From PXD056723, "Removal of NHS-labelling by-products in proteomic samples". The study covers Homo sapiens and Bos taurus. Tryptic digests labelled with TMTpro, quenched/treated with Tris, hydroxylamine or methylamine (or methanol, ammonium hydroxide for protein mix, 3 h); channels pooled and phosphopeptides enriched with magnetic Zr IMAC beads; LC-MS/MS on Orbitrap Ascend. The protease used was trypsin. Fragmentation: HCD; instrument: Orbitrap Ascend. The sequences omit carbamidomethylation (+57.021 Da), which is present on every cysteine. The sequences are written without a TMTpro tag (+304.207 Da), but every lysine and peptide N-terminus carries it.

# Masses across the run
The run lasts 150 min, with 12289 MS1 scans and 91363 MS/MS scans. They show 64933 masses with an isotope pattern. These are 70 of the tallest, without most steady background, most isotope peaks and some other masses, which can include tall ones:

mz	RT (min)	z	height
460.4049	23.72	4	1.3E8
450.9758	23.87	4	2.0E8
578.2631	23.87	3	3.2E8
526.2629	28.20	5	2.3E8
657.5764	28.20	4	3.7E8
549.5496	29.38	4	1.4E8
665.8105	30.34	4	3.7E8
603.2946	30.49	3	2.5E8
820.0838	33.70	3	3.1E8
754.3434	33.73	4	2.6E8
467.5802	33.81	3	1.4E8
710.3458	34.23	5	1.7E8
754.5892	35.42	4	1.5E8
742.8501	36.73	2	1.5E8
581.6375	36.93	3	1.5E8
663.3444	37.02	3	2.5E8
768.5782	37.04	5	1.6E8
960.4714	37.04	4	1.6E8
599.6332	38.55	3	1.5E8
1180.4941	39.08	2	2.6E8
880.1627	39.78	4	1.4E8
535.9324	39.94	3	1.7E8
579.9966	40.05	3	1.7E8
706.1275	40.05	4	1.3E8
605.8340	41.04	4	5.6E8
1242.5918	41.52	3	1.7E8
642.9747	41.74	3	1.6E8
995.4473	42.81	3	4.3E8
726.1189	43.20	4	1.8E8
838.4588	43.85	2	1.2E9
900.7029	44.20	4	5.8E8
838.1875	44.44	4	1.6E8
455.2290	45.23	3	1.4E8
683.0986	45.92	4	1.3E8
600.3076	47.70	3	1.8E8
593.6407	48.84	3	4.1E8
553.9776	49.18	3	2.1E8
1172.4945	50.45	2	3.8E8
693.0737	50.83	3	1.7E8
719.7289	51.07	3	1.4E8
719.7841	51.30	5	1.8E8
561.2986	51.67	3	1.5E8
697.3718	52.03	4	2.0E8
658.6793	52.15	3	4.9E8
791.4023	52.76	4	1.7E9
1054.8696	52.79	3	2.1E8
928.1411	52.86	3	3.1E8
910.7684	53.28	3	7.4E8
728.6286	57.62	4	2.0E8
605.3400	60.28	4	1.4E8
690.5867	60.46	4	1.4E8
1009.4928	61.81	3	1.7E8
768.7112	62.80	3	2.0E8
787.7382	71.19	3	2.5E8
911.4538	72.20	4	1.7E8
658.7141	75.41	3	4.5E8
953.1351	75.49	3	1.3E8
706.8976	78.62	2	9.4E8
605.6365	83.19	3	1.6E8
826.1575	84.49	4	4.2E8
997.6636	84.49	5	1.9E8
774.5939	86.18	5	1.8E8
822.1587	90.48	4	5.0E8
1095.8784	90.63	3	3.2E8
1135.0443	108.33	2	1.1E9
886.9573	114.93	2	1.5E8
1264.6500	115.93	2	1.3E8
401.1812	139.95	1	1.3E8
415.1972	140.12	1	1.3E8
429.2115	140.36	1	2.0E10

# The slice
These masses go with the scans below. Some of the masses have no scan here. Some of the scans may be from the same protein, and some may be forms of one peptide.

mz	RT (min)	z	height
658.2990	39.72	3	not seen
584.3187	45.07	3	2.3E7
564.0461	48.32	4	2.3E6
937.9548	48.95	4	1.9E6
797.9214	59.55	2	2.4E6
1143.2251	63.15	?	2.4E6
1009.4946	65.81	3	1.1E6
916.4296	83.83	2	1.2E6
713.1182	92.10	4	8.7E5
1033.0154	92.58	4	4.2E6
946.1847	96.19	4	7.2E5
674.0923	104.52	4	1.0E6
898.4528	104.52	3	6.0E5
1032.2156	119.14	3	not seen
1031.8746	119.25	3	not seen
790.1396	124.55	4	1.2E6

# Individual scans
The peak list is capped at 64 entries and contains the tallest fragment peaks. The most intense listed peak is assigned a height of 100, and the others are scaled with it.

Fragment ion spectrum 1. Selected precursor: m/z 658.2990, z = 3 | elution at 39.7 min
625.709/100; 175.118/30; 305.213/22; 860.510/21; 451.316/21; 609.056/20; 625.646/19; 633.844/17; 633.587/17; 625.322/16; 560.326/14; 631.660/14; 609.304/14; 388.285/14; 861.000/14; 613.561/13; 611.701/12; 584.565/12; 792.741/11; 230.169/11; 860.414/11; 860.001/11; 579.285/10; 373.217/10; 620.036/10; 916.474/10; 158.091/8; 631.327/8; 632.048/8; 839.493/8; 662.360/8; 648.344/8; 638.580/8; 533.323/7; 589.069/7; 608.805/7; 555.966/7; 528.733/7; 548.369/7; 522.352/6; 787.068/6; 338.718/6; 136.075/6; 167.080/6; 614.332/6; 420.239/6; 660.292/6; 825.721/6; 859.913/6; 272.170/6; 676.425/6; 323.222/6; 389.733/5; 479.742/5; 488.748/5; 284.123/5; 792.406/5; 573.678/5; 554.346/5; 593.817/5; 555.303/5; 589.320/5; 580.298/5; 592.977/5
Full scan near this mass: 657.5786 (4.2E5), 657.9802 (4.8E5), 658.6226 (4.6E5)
Peak labels: 451.316 = y1, 548.369 = y2, 420.239 = b1, 533.323 = b2, 625.646 = precursor-H3PO4+++, 305.213 = cleaved tag
Call: DLTS[Phospho]ES[Phospho]ACPPK, probability 45%; DLT[Phospho]SES[Phospho]ACPPK, probability 20%; DLT[Phospho]S[Phospho]ESACPPK, probability 20%

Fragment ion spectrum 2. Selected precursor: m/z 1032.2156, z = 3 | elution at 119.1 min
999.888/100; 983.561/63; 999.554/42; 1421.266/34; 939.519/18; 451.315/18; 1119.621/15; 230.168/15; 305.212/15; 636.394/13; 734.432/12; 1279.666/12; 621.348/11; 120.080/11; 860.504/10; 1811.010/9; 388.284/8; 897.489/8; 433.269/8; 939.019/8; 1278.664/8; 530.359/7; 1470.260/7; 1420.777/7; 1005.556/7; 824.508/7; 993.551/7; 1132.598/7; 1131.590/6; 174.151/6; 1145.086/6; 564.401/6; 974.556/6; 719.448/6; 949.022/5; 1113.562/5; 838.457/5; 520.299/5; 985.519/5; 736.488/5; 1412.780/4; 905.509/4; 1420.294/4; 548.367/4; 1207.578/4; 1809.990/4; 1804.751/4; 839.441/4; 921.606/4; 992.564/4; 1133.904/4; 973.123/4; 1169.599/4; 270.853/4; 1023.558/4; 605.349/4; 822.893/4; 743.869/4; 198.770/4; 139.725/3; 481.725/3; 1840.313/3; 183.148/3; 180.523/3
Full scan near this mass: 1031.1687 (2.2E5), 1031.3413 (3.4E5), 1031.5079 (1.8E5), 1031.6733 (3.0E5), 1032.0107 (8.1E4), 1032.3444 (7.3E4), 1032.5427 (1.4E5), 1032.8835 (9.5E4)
Peak labels: 451.315 = y1, 636.394 = y3, 838.457 = y5, 1119.621 = y8, 433.269 = b1, 520.299 = b2, 621.348 = b3, 734.432 = b4, 897.489 = b5, 1131.590 = b7, 1278.664 = b8, 1005.556 = y7-NH3, 939.019 = b11-H3PO4++, 120.080 = Imm-F, 305.212 = cleaved tag, 939.519 = b11-H3PO4++ M+1, 1132.598 = b7 M+1, 1279.666 = b8 M+1
Call: QSTLYSFFPKS[Phospho]PALSDANK selected as M+1, probability 99%

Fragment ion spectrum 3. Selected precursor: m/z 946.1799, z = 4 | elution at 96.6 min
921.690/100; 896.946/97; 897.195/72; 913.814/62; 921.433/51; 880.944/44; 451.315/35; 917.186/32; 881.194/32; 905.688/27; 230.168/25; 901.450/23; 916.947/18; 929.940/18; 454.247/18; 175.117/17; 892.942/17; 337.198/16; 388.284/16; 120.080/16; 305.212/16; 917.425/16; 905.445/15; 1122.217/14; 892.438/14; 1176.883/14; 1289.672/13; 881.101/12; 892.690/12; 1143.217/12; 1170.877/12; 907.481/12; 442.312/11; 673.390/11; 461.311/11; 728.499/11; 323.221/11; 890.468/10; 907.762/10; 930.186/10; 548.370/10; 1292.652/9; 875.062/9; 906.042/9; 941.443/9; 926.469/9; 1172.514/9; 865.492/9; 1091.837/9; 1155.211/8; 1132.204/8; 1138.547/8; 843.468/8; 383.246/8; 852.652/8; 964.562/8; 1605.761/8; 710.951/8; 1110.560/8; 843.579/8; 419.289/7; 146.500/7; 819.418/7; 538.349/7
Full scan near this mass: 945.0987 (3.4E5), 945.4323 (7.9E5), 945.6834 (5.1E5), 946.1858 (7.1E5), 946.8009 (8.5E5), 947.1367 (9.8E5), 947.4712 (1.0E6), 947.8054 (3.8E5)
Peak labels: nothing assigned
Call: none found

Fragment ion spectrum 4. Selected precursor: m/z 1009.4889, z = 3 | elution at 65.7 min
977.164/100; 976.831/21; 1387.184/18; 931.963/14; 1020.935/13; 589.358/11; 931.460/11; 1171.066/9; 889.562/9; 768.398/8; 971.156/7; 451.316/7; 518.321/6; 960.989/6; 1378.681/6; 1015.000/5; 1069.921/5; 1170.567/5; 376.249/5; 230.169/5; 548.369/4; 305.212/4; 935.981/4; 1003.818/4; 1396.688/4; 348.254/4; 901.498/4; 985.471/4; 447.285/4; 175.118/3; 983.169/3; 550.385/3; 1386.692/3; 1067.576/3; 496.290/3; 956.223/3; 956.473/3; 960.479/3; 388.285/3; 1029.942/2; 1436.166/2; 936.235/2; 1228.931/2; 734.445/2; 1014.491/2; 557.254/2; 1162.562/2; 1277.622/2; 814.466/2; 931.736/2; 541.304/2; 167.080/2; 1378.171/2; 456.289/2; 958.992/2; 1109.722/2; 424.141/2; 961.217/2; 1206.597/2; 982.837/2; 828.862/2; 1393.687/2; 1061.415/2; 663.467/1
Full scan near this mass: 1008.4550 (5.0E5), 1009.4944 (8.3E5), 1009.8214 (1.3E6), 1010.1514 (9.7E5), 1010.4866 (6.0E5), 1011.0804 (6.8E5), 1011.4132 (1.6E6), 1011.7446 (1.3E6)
Peak labels: 175.118 = y1, 456.289 = y4, 496.290 = y10++, 768.398 = y15++, 931.460 = y19++, 376.249 = b1, 447.285 = b2, 518.321 = b3, 589.358 = b4, 814.466 = b7, 901.498 = b8, 1014.491 = y21-H3PO4++, 1170.567 = y25-H3PO4++, 1067.576 = b10-H3PO4, 1393.687 = b14-H3PO4, 348.254 = a1, 976.831 = precursor-H3PO4+++, 1003.818 = precursor-NH3+++, 305.212 = cleaved tag, 931.963 = y19++ M+1, 1015.000 = y21-H3PO4++ M+1, 1171.066 = y25-H3PO4++ M+1
Call: AAAAPGASPS[Phospho]PGGDAAWSEAGPGPRPLAR, probability 90%

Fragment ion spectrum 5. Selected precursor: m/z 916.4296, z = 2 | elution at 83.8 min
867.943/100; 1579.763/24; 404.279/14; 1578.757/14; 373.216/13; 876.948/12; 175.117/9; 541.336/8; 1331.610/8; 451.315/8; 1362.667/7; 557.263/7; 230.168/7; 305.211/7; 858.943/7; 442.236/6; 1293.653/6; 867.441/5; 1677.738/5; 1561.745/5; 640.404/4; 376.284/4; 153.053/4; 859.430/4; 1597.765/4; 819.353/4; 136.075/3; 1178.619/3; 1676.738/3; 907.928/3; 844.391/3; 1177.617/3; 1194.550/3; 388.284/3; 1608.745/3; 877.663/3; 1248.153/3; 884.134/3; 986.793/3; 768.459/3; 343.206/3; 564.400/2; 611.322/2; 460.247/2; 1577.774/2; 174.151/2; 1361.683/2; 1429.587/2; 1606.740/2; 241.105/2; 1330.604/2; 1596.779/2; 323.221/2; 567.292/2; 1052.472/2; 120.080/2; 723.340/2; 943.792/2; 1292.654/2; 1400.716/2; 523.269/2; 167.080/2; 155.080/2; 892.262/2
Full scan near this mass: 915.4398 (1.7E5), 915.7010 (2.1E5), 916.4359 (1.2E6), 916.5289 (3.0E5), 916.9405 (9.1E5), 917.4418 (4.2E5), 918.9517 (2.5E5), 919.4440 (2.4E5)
Peak labels: 175.117 = y1, 373.216 = y3, 404.279 = b1, 541.336 = b2, 640.404 = b3, 768.459 = b4, 1177.617 = b7, 1292.654 = b8, 442.236 = y4-H3PO4, 557.263 = y5-H3PO4, 819.353 = y7-H3PO4, 1330.604 = y11-H3PO4, 376.284 = a1, 867.441 = precursor-H3PO4++, 120.080 = Imm-F, 305.211 = cleaved tag, 1178.619 = b7 M+1
Call: VHVQFFDDS[Phospho]PTR, probability 99%

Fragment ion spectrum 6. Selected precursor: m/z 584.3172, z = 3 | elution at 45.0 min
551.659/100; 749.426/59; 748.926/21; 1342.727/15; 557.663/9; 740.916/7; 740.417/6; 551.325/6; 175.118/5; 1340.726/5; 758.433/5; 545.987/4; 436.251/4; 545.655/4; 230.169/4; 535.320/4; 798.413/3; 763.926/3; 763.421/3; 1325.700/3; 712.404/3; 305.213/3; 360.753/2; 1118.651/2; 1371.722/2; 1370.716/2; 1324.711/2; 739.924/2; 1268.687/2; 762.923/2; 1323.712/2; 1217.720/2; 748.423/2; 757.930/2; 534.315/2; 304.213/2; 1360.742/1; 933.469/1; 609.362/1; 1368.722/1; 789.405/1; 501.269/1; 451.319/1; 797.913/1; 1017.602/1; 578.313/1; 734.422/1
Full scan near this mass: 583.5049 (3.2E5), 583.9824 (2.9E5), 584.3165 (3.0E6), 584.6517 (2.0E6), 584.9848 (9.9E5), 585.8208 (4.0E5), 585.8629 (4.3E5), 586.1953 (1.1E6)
Peak labels: 175.118 = y1, 304.213 = y2++, 360.753 = y3++, 436.251 = b1, 535.320 = b2, 1017.602 = y7-H3PO4, 1118.651 = y8-H3PO4, 1217.720 = y9-H3PO4, 609.362 = y9-H3PO4++, 933.469 = b7-H3PO4, 739.924 = b9-H3PO4++, 551.659 = precursor-H3PO4+++, 578.313 = precursor-H2O+++, 305.213 = cleaved tag
Call: MVTGNGS[Phospho]LKR, probability 90%; MVT[Phospho]GNGSLKR, probability 5%

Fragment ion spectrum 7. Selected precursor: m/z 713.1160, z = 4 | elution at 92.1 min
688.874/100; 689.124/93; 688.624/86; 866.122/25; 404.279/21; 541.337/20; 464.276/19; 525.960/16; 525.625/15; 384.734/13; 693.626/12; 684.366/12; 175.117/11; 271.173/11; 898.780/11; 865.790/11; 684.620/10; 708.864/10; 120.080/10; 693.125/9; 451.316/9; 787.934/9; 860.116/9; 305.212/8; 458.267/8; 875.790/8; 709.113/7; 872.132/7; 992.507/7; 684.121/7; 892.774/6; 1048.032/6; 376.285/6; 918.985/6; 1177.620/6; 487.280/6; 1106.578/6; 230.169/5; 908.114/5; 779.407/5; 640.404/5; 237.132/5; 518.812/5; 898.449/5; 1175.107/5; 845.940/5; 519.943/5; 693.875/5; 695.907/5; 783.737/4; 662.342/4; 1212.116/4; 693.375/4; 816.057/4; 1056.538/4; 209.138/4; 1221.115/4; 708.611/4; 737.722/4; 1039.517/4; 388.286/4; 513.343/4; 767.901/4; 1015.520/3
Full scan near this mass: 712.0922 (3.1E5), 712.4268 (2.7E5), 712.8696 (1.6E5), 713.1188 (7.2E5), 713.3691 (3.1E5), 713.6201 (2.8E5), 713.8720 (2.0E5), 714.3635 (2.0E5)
Against scan 5, this peptide measures about 1017.59 Da heavier. Recurring here: scan 5's b1, b2, b3, b7 and y1.
Peak labels: 175.117 = y1, 518.812 = y6++, 695.907 = y9++, 464.276 = y9+++, 779.407 = y10++, 519.943 = y10+++, 816.057 = y17+++, 404.279 = b1, 541.337 = b2, 271.173 = b2++, 640.404 = b3, 384.734 = b4++, 458.267 = b5++, 1177.620 = b7, 787.934 = y11-H3PO4++, 918.985 = y13-H3PO4++, 992.507 = y14-H3PO4++, 1056.538 = y15-H3PO4++, 376.285 = a1, 513.343 = a2, 688.624 = precursor-H3PO4++++, 708.611 = precursor-H2O++++, 708.864 = precursor-NH3++++, 120.080 = Imm-F, 305.212 = cleaved tag, 688.874 = precursor-H3PO4++++ M+1, 689.124 = precursor-H3PO4++++ M+2, 709.113 = precursor-NH3++++ M+1
Call: VHVQFFDDS[Phospho]PTRGWVSKR, probability 95%

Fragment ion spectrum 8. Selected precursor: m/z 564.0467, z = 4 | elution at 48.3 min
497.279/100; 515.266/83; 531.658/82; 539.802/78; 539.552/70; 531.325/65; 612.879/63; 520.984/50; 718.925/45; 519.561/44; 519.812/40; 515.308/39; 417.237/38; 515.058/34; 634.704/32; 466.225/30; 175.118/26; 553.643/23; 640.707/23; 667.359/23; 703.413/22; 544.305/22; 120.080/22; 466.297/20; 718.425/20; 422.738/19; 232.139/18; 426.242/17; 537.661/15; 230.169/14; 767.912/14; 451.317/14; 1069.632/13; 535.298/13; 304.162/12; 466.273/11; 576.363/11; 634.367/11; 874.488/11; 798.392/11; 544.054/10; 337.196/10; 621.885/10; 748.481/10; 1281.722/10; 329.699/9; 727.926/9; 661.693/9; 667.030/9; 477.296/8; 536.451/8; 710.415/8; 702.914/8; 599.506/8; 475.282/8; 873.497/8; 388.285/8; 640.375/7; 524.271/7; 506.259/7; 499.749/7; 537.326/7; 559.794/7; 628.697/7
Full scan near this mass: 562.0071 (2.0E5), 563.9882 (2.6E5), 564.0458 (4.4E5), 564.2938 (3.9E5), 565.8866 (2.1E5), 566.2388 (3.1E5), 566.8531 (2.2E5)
Peak labels: 175.118 = y1, 497.279 = y4, 466.225 = y7++, 477.296 = b2, 576.363 = b3, 417.237 = y7-H3PO4++, 612.879 = b6-H3PO4++, 539.552 = precursor-H3PO4++++, 559.794 = precursor-NH3++++, 120.080 = Imm-F, 539.802 = precursor-H3PO4++++ M+1
Call: ATVFKS[Phospho]PRT[Phospho]PPQR, probability 90%

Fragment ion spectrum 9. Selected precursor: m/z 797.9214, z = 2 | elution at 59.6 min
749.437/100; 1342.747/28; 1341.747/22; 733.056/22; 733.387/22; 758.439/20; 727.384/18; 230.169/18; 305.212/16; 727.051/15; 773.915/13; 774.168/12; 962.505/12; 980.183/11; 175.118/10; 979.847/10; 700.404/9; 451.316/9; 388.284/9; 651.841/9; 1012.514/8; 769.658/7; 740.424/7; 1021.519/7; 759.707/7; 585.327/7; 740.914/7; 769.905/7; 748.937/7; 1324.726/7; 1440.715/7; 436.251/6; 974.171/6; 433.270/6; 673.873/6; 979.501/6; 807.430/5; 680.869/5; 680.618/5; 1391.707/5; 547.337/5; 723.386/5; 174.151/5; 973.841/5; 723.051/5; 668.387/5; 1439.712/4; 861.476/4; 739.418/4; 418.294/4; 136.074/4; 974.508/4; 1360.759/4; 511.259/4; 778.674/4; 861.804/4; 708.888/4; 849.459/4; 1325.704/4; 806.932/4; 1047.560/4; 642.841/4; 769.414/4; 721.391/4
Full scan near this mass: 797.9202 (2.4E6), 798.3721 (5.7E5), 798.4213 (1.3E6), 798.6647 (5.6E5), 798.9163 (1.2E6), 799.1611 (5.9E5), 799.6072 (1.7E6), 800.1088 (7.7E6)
Peak labels: 451.316 = y1, 436.251 = b1, 807.430 = b5, 748.937 = precursor-H3PO4++, 305.212 = cleaved tag
Call: MVTGNGS[Phospho]LK, probability 55%

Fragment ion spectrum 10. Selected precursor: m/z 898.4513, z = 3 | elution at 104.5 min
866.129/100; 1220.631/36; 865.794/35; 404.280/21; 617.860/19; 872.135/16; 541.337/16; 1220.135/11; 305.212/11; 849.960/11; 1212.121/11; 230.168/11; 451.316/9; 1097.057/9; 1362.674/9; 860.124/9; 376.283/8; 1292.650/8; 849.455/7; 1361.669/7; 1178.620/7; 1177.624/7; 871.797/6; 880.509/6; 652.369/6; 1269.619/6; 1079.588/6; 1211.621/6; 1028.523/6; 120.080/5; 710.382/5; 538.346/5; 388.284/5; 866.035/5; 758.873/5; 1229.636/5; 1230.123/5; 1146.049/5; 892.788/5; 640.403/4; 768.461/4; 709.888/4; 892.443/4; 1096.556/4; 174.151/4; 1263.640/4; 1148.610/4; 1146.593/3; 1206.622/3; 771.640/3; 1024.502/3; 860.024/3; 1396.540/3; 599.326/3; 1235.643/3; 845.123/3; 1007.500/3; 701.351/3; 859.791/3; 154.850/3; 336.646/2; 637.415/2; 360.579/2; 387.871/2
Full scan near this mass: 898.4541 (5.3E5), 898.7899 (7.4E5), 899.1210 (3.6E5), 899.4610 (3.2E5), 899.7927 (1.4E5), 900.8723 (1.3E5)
Relative to scan 7, the neutral mass is about 156.10 Da lighter. Shared peaks include that scan's b1, b2, b3 and b7. Moved by the same mass, divided by the ion's charge: that scan's y9++ to 617.860 (y8++ here), y10++ to 701.351 (y9++ here).
Peak labels: 451.316 = y1, 538.346 = y2, 637.415 = y3, 880.509 = y5, 617.860 = y8++, 701.351 = y9++, 758.873 = y10++, 404.280 = b1, 541.337 = b2, 640.403 = b3, 768.461 = b4, 1177.624 = b7, 1292.650 = b8, 652.369 = y9-H3PO4++, 709.888 = y10-H3PO4++, 1096.556 = y16-H3PO4++, 1361.669 = b9-H3PO4, 376.283 = a1, 865.794 = precursor-H3PO4+++, 892.443 = precursor-H2O+++, 892.788 = precursor-NH3+++, 120.080 = Imm-F, 305.212 = cleaved tag, 866.129 = precursor-H3PO4+++ M+1, 1097.057 = y16-H3PO4++ M+1, 1178.620 = b7 M+1, 1362.674 = b9-H3PO4 M+1
Call: VHVQFFDDS[Phospho]PTRGWVSK, probability 99%

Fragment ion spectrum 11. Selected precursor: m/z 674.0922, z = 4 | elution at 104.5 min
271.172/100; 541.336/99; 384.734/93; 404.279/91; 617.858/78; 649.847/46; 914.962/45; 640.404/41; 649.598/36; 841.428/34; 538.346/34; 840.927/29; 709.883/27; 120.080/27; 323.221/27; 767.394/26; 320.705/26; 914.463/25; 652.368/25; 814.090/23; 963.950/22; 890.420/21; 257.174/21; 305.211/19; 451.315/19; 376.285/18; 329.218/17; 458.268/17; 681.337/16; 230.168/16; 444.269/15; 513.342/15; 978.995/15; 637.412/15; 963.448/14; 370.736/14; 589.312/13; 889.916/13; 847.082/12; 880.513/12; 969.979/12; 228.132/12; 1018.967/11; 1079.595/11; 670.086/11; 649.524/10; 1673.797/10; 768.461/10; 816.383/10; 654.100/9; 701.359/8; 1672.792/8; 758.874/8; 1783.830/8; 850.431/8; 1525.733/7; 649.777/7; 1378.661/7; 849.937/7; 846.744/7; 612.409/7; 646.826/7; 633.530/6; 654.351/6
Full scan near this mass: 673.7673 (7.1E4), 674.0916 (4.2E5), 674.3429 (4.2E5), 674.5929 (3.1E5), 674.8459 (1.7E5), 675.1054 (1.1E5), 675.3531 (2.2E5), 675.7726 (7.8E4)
The same neutral mass as scan 10, in a different charge state and at about the same time. Recurring here: scan 10's b4, y1, y2, y3, y5, y8++, y9++ and y10++.
Peak labels: 451.315 = y1, 538.346 = y2, 637.412 = y3, 880.513 = y5, 617.858 = y8++, 701.359 = y9++, 758.874 = y10++, 816.383 = y11++, 889.916 = y12++, 963.448 = y13++, 404.279 = b1, 541.336 = b2, 271.172 = b2++, 640.404 = b3, 320.705 = b3++, 768.461 = b4, 384.734 = b4++, 458.268 = b5++, 589.312 = b7++, 646.826 = b8++, 652.368 = y9-H3PO4++, 709.883 = y10-H3PO4++, 767.394 = y11-H3PO4++, 840.927 = y12-H3PO4++, 914.463 = y13-H3PO4++, 1018.967 = y14-NH3++, 681.337 = b9-H3PO4++, 376.285 = a1, 513.342 = a2, 612.409 = a3, 649.598 = precursor-H3PO4++++, 228.132 = int VQ, 120.080 = Imm-F, 305.211 = cleaved tag, 649.847 = precursor-H3PO4++++ M+1, 841.428 = y12-H3PO4++ M+1, 890.420 = y12++ M+1, 914.962 = y13-H3PO4++ M+1, 963.950 = y13++ M+1
Call: VHVQFFDDS[Phospho]PTRGWVSK, probability 99%

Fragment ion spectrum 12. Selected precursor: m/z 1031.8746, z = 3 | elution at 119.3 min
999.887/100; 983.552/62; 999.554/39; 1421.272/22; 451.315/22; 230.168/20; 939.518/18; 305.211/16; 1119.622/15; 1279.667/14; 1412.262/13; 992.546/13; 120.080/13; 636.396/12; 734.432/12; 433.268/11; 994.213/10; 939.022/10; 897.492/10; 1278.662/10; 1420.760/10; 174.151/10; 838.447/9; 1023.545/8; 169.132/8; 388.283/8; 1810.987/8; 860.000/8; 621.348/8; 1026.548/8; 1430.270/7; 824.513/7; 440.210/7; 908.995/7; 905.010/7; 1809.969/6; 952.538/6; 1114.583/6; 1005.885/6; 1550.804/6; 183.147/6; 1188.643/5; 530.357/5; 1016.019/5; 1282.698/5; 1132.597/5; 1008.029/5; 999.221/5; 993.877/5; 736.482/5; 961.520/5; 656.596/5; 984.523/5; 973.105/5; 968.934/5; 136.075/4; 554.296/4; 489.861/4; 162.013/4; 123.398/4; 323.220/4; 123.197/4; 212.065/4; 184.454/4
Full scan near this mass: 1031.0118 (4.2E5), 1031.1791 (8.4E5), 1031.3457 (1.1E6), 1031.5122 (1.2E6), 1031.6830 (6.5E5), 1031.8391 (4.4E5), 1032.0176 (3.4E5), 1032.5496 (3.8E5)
Peak labels: 451.315 = y1, 636.396 = y3, 838.447 = y5, 1119.622 = y8, 433.268 = b1, 621.348 = b3, 734.432 = b4, 897.492 = b5, 984.523 = b6, 1278.662 = b8, 1188.643 = y9-H3PO4, 939.022 = b11-H3PO4++, 999.221 = precursor-H3PO4+++, 120.080 = Imm-F, 136.075 = Imm-Y, 305.211 = cleaved tag, 939.518 = b11-H3PO4++ M+1, 1279.667 = b8 M+1
Call: QSTLYSFFPKS[Phospho]PALSDANK, probability 99%

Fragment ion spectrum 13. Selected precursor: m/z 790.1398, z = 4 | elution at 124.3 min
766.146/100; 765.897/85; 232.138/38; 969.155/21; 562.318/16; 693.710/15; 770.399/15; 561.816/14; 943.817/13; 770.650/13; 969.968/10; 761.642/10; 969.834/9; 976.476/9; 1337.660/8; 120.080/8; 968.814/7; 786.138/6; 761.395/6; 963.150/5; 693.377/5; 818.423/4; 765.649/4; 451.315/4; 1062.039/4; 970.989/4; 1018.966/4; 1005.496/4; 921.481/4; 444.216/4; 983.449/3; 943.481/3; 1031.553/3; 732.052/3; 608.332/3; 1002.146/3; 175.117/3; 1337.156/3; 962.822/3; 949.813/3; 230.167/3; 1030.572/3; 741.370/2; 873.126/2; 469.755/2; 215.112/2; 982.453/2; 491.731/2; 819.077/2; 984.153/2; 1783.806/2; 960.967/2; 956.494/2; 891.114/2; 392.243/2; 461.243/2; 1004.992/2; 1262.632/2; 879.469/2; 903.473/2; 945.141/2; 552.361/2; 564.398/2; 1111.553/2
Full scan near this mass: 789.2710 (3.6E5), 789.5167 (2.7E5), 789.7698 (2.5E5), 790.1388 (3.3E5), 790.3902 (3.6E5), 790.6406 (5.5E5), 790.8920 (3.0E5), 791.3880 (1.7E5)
Peak labels: 175.117 = y1, 232.138 = y2, 444.216 = y4, 469.755 = y8++, 561.816 = y10++, 741.370 = y13++, 693.377 = y18+++, 392.243 = b1, 215.112 = y2-NH3, 921.481 = y8-NH3, 461.243 = y8-NH3++, 608.332 = b3-H3PO4, 982.453 = b6-H3PO4, 1004.992 = b15-H3PO4++, 765.649 = precursor-H3PO4++++, 120.080 = Imm-F, 562.318 = y10++ M+1, 1005.496 = b15-H3PO4++ M+1
Call: SFS[Phospho]MQDLTLIRDEDALPLQRPDGR, probability 85%

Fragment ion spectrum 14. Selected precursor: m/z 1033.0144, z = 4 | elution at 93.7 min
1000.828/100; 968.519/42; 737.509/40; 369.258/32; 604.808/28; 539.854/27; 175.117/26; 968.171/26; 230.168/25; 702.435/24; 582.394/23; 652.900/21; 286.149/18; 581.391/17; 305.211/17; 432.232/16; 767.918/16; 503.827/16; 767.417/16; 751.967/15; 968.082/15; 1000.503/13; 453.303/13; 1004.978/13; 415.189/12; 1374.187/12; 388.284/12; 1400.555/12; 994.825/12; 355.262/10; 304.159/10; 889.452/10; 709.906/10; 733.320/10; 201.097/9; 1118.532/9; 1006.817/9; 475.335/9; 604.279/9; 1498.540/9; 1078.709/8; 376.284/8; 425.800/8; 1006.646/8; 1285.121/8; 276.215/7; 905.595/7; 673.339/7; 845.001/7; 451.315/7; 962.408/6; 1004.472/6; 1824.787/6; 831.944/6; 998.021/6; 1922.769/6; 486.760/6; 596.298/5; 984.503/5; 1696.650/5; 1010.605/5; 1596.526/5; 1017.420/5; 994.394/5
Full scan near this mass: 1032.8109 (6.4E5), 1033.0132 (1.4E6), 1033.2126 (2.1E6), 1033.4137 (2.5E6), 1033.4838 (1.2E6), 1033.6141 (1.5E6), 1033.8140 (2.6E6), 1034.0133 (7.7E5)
Peak labels: nothing assigned
Call: no reliable match

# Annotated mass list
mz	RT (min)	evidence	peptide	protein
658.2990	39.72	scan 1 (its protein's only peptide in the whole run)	DLTS[Phospho]ES[Phospho]ACPPK (site uncertain)	PDZD8 (rests on one peptide)
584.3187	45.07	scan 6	MVTGNGS[Phospho]LKR (site uncertain)	MSH6
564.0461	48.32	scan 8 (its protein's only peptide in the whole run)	ATVFKS[Phospho]PRT[Phospho]PPQR	UBXN2B (rests on one peptide)
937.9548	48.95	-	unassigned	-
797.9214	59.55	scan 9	MVTGNGS[Phospho]LK (uncertain)	MSH6, if the peptide is right
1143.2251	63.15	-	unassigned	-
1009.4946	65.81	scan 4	AAAAPGASPS[Phospho]PGGDAAWSEAGPGPRPLAR	MSH6
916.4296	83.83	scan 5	VHVQFFDDS[Phospho]PTR	MSH6
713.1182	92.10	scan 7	VHVQFFDDS[Phospho]PTRGWVSKR	MSH6
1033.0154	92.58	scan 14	unassigned	-
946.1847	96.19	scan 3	unassigned	-
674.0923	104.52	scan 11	VHVQFFDDS[Phospho]PTRGWVSK	MSH6
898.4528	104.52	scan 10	VHVQFFDDS[Phospho]PTRGWVSK	MSH6
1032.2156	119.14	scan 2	QSTLYSFFPKS[Phospho]PALSDANK selected as M+1	MSH6
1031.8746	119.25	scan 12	QSTLYSFFPKS[Phospho]PALSDANK	MSH6
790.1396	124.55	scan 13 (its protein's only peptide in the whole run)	SFS[Phospho]MQDLTLIRDEDALPLQRPDGR	REEP2 (rests on one peptide)

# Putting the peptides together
- Scans 2, 4, 5, 6, 7, 10, 11 and 12: 6 peptides of DNA mismatch repair protein Msh6 (MSH6, P52701). These scans cover residues 4-22, 34-62, 129-146 and 303-312 of its 1360 residues. Scan 9 may belong here too.